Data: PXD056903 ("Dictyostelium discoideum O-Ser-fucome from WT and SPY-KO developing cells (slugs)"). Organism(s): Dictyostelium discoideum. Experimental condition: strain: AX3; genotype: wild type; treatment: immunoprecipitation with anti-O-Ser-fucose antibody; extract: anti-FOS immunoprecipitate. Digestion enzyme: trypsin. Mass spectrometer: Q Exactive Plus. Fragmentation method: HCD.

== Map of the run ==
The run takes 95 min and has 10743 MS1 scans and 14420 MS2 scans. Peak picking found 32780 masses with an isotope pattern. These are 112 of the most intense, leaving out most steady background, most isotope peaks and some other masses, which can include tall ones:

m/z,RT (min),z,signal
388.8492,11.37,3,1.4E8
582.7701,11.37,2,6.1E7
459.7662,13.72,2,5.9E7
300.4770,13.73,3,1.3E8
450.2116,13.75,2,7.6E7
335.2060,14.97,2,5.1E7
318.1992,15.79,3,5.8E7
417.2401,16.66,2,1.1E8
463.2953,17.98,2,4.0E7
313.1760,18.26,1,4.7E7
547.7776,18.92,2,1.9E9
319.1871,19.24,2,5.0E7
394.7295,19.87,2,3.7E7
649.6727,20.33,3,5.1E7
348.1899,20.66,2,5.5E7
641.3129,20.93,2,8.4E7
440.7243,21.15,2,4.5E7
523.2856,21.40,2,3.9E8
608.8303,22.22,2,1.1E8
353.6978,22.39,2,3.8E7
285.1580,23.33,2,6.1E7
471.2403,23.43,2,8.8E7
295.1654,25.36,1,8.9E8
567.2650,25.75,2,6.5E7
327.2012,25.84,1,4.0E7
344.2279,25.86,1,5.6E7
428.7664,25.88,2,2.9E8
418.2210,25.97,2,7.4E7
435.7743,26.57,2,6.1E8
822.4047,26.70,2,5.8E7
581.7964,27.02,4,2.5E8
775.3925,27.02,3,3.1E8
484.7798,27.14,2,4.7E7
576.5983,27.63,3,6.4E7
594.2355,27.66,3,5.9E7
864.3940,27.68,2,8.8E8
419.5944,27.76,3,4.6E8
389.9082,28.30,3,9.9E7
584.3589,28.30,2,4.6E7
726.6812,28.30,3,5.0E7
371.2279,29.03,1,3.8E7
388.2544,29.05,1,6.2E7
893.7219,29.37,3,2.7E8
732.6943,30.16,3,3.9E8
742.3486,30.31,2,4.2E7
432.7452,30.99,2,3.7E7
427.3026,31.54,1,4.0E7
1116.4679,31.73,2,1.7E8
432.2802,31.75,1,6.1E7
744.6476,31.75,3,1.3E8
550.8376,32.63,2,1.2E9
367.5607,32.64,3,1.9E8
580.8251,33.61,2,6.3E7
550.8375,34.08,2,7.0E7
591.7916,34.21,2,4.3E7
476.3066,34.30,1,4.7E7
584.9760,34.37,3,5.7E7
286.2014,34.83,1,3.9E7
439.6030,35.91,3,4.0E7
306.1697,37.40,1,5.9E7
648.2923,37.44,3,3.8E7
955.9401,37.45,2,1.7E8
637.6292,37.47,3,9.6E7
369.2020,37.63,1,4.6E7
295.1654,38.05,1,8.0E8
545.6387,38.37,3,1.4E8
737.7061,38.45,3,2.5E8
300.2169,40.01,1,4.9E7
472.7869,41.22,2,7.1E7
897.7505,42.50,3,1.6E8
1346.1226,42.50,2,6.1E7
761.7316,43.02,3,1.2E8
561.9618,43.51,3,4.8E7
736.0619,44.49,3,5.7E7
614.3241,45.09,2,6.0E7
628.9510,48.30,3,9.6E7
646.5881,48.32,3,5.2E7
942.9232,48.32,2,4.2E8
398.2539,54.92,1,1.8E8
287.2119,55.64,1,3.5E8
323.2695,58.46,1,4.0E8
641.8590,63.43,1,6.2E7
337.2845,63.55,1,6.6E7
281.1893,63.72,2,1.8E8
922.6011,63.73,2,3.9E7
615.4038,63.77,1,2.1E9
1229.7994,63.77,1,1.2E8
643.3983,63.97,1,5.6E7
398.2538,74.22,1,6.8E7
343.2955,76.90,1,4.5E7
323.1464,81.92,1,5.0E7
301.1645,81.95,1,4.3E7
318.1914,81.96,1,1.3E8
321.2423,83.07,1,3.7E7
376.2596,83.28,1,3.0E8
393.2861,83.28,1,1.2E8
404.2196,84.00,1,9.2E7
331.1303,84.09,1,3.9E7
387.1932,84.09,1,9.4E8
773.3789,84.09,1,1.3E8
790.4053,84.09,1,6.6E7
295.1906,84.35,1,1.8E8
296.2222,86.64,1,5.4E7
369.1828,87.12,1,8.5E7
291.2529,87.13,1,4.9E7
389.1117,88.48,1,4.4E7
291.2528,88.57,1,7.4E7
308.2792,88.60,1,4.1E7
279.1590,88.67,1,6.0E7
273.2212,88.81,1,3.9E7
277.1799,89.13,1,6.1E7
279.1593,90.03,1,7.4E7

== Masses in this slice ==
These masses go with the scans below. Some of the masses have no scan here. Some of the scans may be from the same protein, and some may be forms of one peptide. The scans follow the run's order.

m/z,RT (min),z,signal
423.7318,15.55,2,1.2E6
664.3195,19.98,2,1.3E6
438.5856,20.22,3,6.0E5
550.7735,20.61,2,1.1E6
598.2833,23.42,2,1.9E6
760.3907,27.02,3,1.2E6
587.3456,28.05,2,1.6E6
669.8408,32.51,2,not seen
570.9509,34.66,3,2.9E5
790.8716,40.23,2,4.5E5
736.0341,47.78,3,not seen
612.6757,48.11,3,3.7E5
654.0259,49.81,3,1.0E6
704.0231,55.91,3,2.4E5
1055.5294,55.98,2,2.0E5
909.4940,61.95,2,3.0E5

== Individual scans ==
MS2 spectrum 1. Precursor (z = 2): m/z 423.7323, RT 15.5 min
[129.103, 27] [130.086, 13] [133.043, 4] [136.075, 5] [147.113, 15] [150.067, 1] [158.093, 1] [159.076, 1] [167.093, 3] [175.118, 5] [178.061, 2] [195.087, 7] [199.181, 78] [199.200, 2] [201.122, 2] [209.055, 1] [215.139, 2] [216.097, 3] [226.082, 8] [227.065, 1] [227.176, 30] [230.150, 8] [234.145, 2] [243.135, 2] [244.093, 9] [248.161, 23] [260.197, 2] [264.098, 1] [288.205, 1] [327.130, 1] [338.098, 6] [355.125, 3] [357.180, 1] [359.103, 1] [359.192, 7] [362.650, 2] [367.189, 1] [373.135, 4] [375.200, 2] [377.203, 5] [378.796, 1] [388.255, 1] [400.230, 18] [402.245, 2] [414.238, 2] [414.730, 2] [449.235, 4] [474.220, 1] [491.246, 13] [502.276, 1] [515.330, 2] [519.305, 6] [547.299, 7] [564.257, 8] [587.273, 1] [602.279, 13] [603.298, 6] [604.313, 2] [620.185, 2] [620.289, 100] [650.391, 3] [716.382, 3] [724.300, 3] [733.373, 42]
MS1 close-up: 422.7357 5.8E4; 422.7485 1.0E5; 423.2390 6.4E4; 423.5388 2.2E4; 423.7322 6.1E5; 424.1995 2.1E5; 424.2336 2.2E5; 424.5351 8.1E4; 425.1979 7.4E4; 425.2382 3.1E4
Call: LLENETK
Assignment confidence: confident
From: 26S proteasome regulatory subunit 6A homolog (psmC3, Q54PN7)
Labelled peaks:
620.29 y5+
199.18 a2+
733.37 y6+
227.18 b2+
129.10 y1-H2O+
248.16 y2+
147.11 y1+
602.28 y5-H2O+
130.09 y1-NH3+
491.25 y4+
244.09 EN internal
226.08 EN-H2O internal
230.15 y2-H2O+
359.19 y3-H2O+
377.20 y3+
373.14 ENE internal
355.13 ENE-H2O internal
216.10 EN-CO internal
215.14 LE-CO internal
243.14 LE internal
414.73 parent-H2O++
474.22 y4-NH3+
367.19 y6++
357.18 LEN internal

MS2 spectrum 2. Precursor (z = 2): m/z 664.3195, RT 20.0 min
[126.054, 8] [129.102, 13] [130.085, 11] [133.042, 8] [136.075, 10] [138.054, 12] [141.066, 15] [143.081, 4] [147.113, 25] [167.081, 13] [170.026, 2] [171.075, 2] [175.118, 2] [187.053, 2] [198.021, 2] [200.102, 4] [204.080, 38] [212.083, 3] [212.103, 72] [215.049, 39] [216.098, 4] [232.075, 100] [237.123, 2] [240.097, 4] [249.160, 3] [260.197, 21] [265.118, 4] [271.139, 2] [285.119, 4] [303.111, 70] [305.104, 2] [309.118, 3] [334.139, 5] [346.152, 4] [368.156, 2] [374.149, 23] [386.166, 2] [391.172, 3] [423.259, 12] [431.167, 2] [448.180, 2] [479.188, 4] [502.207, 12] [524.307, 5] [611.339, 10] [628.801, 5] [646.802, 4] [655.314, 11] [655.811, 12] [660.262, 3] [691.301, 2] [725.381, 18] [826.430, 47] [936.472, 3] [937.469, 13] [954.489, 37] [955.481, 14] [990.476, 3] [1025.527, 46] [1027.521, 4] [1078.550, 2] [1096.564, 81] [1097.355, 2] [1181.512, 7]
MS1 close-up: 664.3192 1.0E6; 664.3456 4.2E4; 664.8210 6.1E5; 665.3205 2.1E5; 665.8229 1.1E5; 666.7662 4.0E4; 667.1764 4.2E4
Call: AC(cam)AAQTNSTYLK
Assignment confidence: confident
From: 26S proteasome regulatory subunit 6A homolog (psmC3, Q54PN7)
Labelled peaks:
232.08 b2+
1096.56 y10+
303.11 b3+
826.43 y7+
1025.53 y9+
204.08 a2+
954.49 y8+
147.11 y1+
374.15 b4+
260.20 y2+
725.38 y6+
129.10 y1-H2O+
937.47 y8-NH3+
655.81 parent-NH3++
502.21 b5+
423.26 y3+
130.09 y1-NH3+
655.31 parent-H2O++
136.08 immonium Y
611.34 y5+
133.04 immonium C(cam)
524.31 y4+
628.80 y11++
143.08 AA internal
346.15 a4+
200.10 AQ internal
216.10 TN internal
265.12 TY internal
936.47 y8-H2O+
271.14 AAQ internal
237.12 TY-CO internal
1078.55 y10-H2O+

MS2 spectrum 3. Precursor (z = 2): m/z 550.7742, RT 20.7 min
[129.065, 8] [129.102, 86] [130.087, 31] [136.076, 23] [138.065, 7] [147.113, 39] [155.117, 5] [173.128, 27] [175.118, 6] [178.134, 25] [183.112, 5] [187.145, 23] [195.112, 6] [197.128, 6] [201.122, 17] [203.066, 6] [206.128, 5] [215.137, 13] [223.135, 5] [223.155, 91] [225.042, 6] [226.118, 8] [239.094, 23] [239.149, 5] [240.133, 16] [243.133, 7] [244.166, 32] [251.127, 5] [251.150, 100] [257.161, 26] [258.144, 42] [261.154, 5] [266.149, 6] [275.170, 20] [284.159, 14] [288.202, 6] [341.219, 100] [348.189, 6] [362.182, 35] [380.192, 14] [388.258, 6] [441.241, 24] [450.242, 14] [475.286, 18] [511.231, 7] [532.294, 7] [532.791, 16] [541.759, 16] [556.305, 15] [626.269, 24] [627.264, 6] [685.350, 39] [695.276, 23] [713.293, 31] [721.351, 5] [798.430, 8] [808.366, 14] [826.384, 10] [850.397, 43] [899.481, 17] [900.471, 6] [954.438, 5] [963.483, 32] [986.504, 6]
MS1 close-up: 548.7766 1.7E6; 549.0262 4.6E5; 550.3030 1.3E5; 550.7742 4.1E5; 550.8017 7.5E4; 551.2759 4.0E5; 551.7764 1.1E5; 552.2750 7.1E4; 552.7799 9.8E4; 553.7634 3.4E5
Call: HLEMDSIQK
Assignment confidence: confident
From: 26S proteasome regulatory subunit 6A homolog (psmC3, Q54PN7)
Labelled peaks:
251.15 b2+
223.16 a2+
129.10 y1-H2O+
850.40 y7+
258.14 y2-NH3+
147.11 y1+
362.18 b3-H2O+
963.48 y8+
713.29 b6+
130.09 y1-NH3+
173.13 SI-CO internal
257.16 y2-H2O+
626.27 b5+
695.28 b6-H2O+
275.17 y2+
475.29 y4+
201.12 SI internal
541.76 parent-H2O++
808.37 b7-H2O+
380.19 b3+
215.14 LE-CO internal
826.38 b7+
511.23 b4+
243.13 LE internal
388.26 y3+
203.07 DS internal
721.35 y6+
183.11 SI-H2O internal
954.44 b8+

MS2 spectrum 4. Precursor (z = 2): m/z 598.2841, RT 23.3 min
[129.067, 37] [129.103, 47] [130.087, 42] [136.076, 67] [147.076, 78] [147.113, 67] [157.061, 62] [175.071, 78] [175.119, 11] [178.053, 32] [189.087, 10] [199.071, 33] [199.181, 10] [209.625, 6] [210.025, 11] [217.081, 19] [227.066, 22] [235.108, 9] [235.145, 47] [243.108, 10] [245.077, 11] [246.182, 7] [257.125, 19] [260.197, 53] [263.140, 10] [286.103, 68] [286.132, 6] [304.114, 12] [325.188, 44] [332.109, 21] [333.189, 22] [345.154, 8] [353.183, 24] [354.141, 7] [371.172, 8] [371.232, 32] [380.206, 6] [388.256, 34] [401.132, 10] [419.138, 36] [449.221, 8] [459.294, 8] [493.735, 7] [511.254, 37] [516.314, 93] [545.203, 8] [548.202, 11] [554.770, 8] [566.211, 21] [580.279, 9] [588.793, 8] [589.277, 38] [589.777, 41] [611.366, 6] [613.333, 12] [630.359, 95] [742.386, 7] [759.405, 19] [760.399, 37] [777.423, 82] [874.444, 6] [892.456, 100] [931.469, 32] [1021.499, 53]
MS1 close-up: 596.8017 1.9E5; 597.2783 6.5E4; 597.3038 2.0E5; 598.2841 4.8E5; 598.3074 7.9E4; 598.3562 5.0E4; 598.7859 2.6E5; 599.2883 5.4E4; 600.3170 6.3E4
Call: SSEDFNGAQLK
Assignment confidence: confident
From: 26S proteasome regulatory subunit 6A homolog (psmC3, Q54PN7)
Labelled peaks:
892.46 y8+
630.36 y6+
516.31 y5+
777.42 y7+
175.07 b2+
147.08 a2+
286.10 b3-H2O+
147.11 y1+
157.06 b2-H2O+
260.20 y2+
1021.50 y9+
129.10 y1-H2O+
130.09 y1-NH3+
589.78 parent-NH3++
589.28 parent-H2O++
511.25 y9++
129.07 GA internal
760.40 y7-NH3+
419.14 b4+
388.26 y3+
199.07 SE-H2O internal
371.23 y3-NH3+
227.07 ED-H2O internal
566.21 b5+
332.11 SED internal
257.13 GAQ internal
217.08 SE internal
304.11 b3+
613.33 y6-NH3+
245.08 ED internal
548.20 b5-H2O+
189.09 SE-CO internal
401.13 b4-H2O+
243.11 NGA internal
459.29 y4+
554.77 y10++
874.44 y8-H2O+

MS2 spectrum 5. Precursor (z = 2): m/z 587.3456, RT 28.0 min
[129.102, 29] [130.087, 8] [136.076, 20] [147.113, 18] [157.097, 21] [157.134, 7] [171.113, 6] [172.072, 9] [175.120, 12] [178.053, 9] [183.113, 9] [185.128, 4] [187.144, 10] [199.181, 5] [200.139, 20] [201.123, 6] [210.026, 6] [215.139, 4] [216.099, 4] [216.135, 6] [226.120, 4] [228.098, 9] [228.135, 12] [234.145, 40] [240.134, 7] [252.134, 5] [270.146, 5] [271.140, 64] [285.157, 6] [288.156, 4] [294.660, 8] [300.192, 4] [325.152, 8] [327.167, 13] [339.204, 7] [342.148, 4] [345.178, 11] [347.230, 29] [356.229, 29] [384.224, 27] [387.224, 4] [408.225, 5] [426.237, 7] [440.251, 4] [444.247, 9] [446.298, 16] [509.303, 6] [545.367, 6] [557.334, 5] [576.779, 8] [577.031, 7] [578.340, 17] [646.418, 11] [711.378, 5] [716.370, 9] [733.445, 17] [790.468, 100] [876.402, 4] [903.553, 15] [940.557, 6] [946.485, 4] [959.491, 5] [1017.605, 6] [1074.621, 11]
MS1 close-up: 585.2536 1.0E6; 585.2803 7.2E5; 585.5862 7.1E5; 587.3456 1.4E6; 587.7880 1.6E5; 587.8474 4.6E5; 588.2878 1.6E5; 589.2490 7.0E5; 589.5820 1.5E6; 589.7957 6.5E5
Call: VGNLGSTVVISK
Assignment confidence: confident
From: Large ribosomal subunit protein eL22A (rpl22, Q54JE3)
Labelled peaks:
790.47 y8+
271.14 b3+
234.15 y2+
129.10 a2+
347.23 y3+
356.23 a4+
384.22 b4+
157.10 b2+
200.14 NL-CO internal
147.11 y1+
733.45 y7+
578.34 parent-H2O++
446.30 y4+
903.55 y9+
228.14 NL internal
1074.62 y11+
345.18 GSTV internal
646.42 y6+
172.07 GN internal
183.11 TV-H2O internal
130.09 y1-NH3+
216.14 y2-H2O+
171.11 LG internal
201.12 TV internal
940.56 b10+
509.30 y10++
1017.61 y10+
545.37 y5+
285.16 GNL internal
270.15 STV-H2O internal
288.16 STV internal
300.19 TVV internal
387.22 y8-NH3++

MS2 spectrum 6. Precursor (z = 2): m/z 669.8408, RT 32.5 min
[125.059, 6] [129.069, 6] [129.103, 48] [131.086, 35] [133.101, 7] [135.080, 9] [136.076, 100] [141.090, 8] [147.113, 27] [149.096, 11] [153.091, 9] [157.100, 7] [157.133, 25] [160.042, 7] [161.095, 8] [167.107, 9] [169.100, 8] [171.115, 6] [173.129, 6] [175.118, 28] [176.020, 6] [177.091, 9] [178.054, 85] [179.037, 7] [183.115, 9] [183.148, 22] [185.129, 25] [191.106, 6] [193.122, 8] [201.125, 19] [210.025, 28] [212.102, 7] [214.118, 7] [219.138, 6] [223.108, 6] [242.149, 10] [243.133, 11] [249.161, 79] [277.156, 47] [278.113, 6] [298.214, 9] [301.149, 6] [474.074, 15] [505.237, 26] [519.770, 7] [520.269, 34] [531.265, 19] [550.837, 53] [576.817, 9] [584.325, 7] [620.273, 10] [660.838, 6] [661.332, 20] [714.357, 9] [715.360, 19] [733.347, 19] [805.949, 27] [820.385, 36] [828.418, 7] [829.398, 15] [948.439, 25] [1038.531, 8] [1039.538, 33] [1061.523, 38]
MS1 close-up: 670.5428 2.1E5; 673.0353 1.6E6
Call: YILQSLDSNER picked at isotope +1
Assignment confidence: confident
From: Dynamin N-terminal domain-containing protein (DDB_G0287331, Q54KI1)
Labelled peaks:
136.08 immonium Y
249.16 a2+
277.16 b2+
1061.52 y9+
820.39 y7+
175.12 y1+
505.24 y4+
948.44 y8+
531.27 y9++
733.35 y6+
620.27 y5+

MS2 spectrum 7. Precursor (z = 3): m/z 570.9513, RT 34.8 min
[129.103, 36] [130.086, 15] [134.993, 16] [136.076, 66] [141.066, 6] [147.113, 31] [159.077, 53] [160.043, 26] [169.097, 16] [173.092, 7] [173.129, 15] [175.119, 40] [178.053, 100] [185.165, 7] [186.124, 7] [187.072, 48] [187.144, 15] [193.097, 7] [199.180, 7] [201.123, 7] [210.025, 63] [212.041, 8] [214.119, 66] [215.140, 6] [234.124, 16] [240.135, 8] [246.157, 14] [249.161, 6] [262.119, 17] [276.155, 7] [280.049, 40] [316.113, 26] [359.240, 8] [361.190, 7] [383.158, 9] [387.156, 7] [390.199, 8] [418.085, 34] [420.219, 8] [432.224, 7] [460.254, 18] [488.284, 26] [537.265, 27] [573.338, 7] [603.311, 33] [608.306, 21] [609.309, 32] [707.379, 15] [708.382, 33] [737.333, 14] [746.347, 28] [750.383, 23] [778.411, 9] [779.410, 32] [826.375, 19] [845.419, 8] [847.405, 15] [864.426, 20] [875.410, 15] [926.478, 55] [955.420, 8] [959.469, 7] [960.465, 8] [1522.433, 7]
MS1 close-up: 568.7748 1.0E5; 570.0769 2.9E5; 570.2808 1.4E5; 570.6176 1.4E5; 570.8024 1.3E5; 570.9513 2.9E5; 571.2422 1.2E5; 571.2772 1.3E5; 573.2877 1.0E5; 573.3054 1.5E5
Call: KMNVSADVNFDELAR picked at isotope +2
Assignment confidence: confident
From: 26S proteasome regulatory subunit 6A homolog (psmC3, Q54PN7)
Labelled peaks:
175.12 y1+
603.31 y5+
746.35 b7+
488.28 y4+
750.38 y6+
864.43 y7+
847.41 y7-NH3+
246.16 y2+
845.42 b8+
359.24 y3+
960.47 b9+ isotope
959.47 b9+

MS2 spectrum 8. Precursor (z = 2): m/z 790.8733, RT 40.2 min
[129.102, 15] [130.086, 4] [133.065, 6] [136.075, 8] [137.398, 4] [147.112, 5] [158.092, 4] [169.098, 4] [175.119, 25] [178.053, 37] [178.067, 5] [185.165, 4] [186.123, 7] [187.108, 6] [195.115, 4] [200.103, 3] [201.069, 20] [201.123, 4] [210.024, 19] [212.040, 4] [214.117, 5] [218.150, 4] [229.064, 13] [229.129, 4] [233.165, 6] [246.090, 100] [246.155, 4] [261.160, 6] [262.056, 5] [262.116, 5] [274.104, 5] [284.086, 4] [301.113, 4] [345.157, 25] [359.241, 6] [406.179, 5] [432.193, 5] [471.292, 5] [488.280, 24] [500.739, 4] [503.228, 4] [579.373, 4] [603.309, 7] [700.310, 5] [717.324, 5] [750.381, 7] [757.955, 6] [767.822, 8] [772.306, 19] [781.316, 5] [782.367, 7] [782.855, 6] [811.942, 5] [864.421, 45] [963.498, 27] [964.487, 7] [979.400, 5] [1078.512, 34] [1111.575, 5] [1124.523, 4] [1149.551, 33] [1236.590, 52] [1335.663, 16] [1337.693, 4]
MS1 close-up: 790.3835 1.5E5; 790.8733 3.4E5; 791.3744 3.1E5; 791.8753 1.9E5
Call: MNVSADVNFDELAR
Assignment confidence: confident
From: 26S proteasome regulatory subunit 6A homolog (psmC3, Q54PN7)
Labelled peaks:
246.09 b2+
1236.59 y11+
864.42 y7+
1078.51 y9+
1149.55 y10+
963.50 y8+
175.12 y1+
345.16 b3+
488.28 y4+
1335.66 y12+
229.06 b2-NH3+
186.12 NV-CO internal
603.31 y5+
750.38 y6+
782.37 parent-NH3++
187.11 VS internal
359.24 y3+
274.10 SAD internal
717.32 b7+
214.12 NV internal
700.31 b7-NH3+
432.19 b4+
169.10 VS-H2O internal
158.09 y1-NH3+
503.23 b5+
246.16 y2+
229.13 y2-NH3+

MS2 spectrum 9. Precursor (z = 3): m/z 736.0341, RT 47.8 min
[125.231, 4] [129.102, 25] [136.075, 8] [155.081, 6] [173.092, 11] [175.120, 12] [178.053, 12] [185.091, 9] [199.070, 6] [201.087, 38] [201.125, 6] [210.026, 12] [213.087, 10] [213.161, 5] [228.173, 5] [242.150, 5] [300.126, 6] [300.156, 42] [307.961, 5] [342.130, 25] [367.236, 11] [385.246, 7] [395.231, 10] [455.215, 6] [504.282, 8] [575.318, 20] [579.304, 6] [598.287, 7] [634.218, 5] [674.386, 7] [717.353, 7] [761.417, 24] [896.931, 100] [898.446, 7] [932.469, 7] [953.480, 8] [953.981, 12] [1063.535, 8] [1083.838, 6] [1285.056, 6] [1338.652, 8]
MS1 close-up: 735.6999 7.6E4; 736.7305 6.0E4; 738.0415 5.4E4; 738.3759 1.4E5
Call: EAVIPDEIFQMTADEVNRK picked at isotope +1
Assignment confidence: fairly confident
From: 26S proteasome regulatory subunit 6A homolog (psmC3, Q54PN7)
Labelled peaks:
896.93 y15++
300.16 b3+
201.09 b2+
129.10 y1-H2O+
342.13 PDE internal
953.98 y16++ isotope
173.09 a2+
213.09 PD internal
395.23 b4-H2O+
185.09 PD-CO internal
1338.65 y11+
1063.54 y9+
953.48 y16++
932.47 y8+
455.22 IPDE internal
213.16 VI internal

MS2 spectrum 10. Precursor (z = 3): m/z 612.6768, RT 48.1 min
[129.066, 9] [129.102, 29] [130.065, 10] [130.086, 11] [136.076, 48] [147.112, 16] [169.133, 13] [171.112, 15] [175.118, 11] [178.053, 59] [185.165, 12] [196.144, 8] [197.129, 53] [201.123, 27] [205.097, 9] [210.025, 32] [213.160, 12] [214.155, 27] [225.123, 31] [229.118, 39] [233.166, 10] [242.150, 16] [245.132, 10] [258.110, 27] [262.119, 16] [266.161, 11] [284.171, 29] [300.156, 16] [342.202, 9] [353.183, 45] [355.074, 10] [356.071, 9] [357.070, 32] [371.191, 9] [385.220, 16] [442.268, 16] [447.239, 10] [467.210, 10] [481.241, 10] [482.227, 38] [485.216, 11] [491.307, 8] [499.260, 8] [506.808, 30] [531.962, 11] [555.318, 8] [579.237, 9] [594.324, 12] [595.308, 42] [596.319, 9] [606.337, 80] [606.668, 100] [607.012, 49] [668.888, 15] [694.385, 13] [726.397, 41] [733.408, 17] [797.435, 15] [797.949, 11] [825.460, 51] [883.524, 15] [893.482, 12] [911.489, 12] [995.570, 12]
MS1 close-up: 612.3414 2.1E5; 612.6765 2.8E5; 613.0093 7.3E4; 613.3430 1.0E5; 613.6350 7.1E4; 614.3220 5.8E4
Call: QIQELVEAVVLPMTHK picked at isotope +1
Assignment confidence: confident
From: 26S proteasome regulatory subunit 6A homolog (psmC3, Q54PN7)
Labelled peaks:
606.67 parent-NH3+++
606.34 parent-H2O+++
825.46 y7+
353.18 b3-NH3+
595.31 b5-NH3+
726.40 y6+
229.12 VE internal
482.23 b4-NH3+
225.12 b2-NH3+
129.10 y1-H2O+
284.17 y2+
214.16 a2+
258.11 QE internal
201.12 VE-CO internal
733.41 y13++
147.11 y1+
385.22 y3+
242.15 b2+
300.16 VEA internal
668.89 y12++
797.44 y14++
171.11 AV internal
694.39 b6-NH3+
995.57 y9+
185.17 LV-CO internal
213.16 LV internal
911.49 b8+
594.32 b5-H2O+
893.48 b8-H2O+
531.96 y14+++
266.16 y2-H2O+
130.09 y1-NH3+
481.24 b4-H2O+
467.21 PMTH internal
371.19 IQE internal
342.20 ELV internal

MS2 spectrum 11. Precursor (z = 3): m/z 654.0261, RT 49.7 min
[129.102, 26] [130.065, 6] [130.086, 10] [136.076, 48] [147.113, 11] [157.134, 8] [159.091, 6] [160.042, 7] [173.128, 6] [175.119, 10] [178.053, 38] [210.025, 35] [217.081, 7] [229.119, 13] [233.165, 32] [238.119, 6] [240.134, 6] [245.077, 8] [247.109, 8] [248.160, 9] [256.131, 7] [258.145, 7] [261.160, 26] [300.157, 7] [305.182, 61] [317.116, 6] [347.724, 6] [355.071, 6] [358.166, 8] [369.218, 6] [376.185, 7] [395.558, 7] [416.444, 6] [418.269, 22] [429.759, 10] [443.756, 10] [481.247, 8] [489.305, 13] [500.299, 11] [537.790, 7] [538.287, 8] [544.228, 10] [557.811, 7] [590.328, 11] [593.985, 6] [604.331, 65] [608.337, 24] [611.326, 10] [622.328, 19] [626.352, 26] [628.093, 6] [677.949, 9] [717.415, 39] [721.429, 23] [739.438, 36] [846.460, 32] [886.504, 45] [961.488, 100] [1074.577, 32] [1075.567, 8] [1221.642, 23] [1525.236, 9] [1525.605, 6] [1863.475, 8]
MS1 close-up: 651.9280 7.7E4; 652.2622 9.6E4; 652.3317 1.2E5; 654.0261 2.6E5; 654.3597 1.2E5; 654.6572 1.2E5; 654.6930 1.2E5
Call: EKGPTIIFIDELDAIGTK
Assignment confidence: confident
From: 26S proteasome regulatory subunit 6A homolog (psmC3, Q54PN7)
Labelled peaks:
961.49 y9+
604.33 y6+
305.18 y3+
886.50 b8+
717.42 y7+
739.44 b7+
233.17 IF-CO internal
1074.58 y10+
846.46 y8+
129.10 y1-H2O+
261.16 IF internal
626.35 b6+
608.34 b6-H2O+
721.43 b7-H2O+
1221.64 y11+
418.27 y4+
622.33 b11++
489.31 y5+
229.12 ID internal
147.11 y1+
500.30 b9++
130.09 y1-NH3+
611.33 y11++
443.76 b8++
248.16 y2+
245.08 DE internal
538.29 y10++ isotope
481.25 y9++
256.13 GPT internal
376.19 FID internal
557.81 b10++
258.15 b2+
300.16 LDA internal
217.08 DE-CO internal
537.79 y10++
238.12 GPT-H2O internal
240.13 b2-H2O+

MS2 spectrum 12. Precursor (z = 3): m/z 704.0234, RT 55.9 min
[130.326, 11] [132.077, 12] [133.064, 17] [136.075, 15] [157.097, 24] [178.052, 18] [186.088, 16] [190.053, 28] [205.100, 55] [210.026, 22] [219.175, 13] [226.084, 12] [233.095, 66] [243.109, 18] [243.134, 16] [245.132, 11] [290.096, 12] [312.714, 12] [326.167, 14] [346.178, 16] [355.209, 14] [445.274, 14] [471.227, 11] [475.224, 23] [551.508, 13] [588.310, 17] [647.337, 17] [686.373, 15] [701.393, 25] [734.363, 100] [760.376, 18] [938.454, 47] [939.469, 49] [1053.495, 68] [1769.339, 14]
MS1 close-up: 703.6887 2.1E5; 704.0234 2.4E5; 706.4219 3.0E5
Call: TMLELLNQLDGFSSDANIK picked at isotope +1
Assignment confidence: confident
From: 26S proteasome regulatory subunit 6A homolog (psmC3, Q54PN7)
Labelled peaks:
734.36 y7+
1053.50 y10+
233.10 b2+
205.10 a2+
938.45 y9+
701.39 b6+
475.22 b4+
243.11 NQ internal
588.31 b5+
647.34 y6+
243.13 LE internal
186.09 AN internal
346.18 b3+
445.27 y4+
290.10 SSD internal
245.13 ML internal

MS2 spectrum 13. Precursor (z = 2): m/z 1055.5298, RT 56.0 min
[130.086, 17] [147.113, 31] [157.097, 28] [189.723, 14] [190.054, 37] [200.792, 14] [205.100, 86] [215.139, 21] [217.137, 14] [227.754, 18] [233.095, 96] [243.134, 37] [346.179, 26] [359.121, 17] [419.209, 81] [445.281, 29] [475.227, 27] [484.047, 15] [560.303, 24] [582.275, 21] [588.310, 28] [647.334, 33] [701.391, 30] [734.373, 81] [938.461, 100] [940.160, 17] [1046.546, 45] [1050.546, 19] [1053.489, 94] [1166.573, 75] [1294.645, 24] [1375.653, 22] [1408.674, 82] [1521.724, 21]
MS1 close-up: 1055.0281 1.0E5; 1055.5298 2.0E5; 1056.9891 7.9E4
Call: TMLELLNQLDGFSSDANIK picked at isotope +1
Assignment confidence: confident
From: 26S proteasome regulatory subunit 6A homolog (psmC3, Q54PN7)
Labelled peaks:
938.46 y9+
233.10 b2+
1053.49 y10+
205.10 a2+
1408.67 y13+
734.37 y7+
1166.57 y11+
243.13 LE internal
647.33 y6+
147.11 y1+
701.39 b6+
445.28 y4+
588.31 b5+
475.23 b4+
346.18 b3+
1294.65 y12+
560.30 y5+
215.14 LE-CO internal
1521.72 y14+
130.09 y1-NH3+

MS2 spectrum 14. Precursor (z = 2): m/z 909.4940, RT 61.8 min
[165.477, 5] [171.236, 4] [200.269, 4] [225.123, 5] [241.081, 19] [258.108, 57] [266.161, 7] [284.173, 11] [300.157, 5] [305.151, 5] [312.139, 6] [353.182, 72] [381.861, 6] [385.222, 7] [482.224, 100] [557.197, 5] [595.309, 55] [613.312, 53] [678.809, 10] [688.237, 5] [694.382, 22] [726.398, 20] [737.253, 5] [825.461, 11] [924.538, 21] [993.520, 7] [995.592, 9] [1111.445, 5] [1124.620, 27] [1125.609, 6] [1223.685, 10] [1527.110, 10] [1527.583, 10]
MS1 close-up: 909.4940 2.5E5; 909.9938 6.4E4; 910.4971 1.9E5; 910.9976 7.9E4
Call: (pyro)-QIQELVEAVVLPMTHK
Assignment confidence: confident
From: 26S proteasome regulatory subunit 6A homolog (psmC3, Q54PN7)
Labelled peaks:
482.22 b4+
353.18 b3+
258.11 QE internal
595.31 b5+
613.31 y5+
1124.62 y10+
694.38 b6+
924.54 y8+
726.40 y6+
825.46 y7+
284.17 y2+
1223.69 y11+
385.22 y3+
993.52 b9+
266.16 y2-H2O+
225.12 b2+
300.16 VEA internal

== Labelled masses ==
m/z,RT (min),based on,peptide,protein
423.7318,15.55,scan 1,LLENETK,psmC3
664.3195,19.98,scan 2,AC(cam)AAQTNSTYLK,psmC3
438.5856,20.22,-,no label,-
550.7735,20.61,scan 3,HLEMDSIQK,psmC3
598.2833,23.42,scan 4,SSEDFNGAQLK,psmC3
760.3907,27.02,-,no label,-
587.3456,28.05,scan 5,VGNLGSTVVISK,rpl22
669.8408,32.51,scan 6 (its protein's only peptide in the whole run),YILQSLDSNER picked at isotope +1,Dynamin N-terminal domain-containing protein (Q54KI1) (rests on one peptide)
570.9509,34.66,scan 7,KMNVSADVNFDELAR picked at isotope +2,psmC3
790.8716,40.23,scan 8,MNVSADVNFDELAR,psmC3
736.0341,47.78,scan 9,EAVIPDEIFQMTADEVNRK picked at isotope +1,psmC3
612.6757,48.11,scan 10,QIQELVEAVVLPMTHK picked at isotope +1,psmC3
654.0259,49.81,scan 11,EKGPTIIFIDELDAIGTK,psmC3
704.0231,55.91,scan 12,TMLELLNQLDGFSSDANIK picked at isotope +1,psmC3
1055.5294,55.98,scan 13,TMLELLNQLDGFSSDANIK picked at isotope +1,psmC3
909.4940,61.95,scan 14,(pyro)-QIQELVEAVVLPMTHK,psmC3

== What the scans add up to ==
- Scans 1, 2, 3, 4, 7, 8, 9, 10, 11, 12, 13 and 14: 10 peptides of 26S proteasome regulatory subunit 6A homolog (psmC3, Q54PN7). These scans cover residues 19-37, 40-46, 56-64, 176-191, 221-232, 259-276, 291-309 and 354-379 of its 421 residues.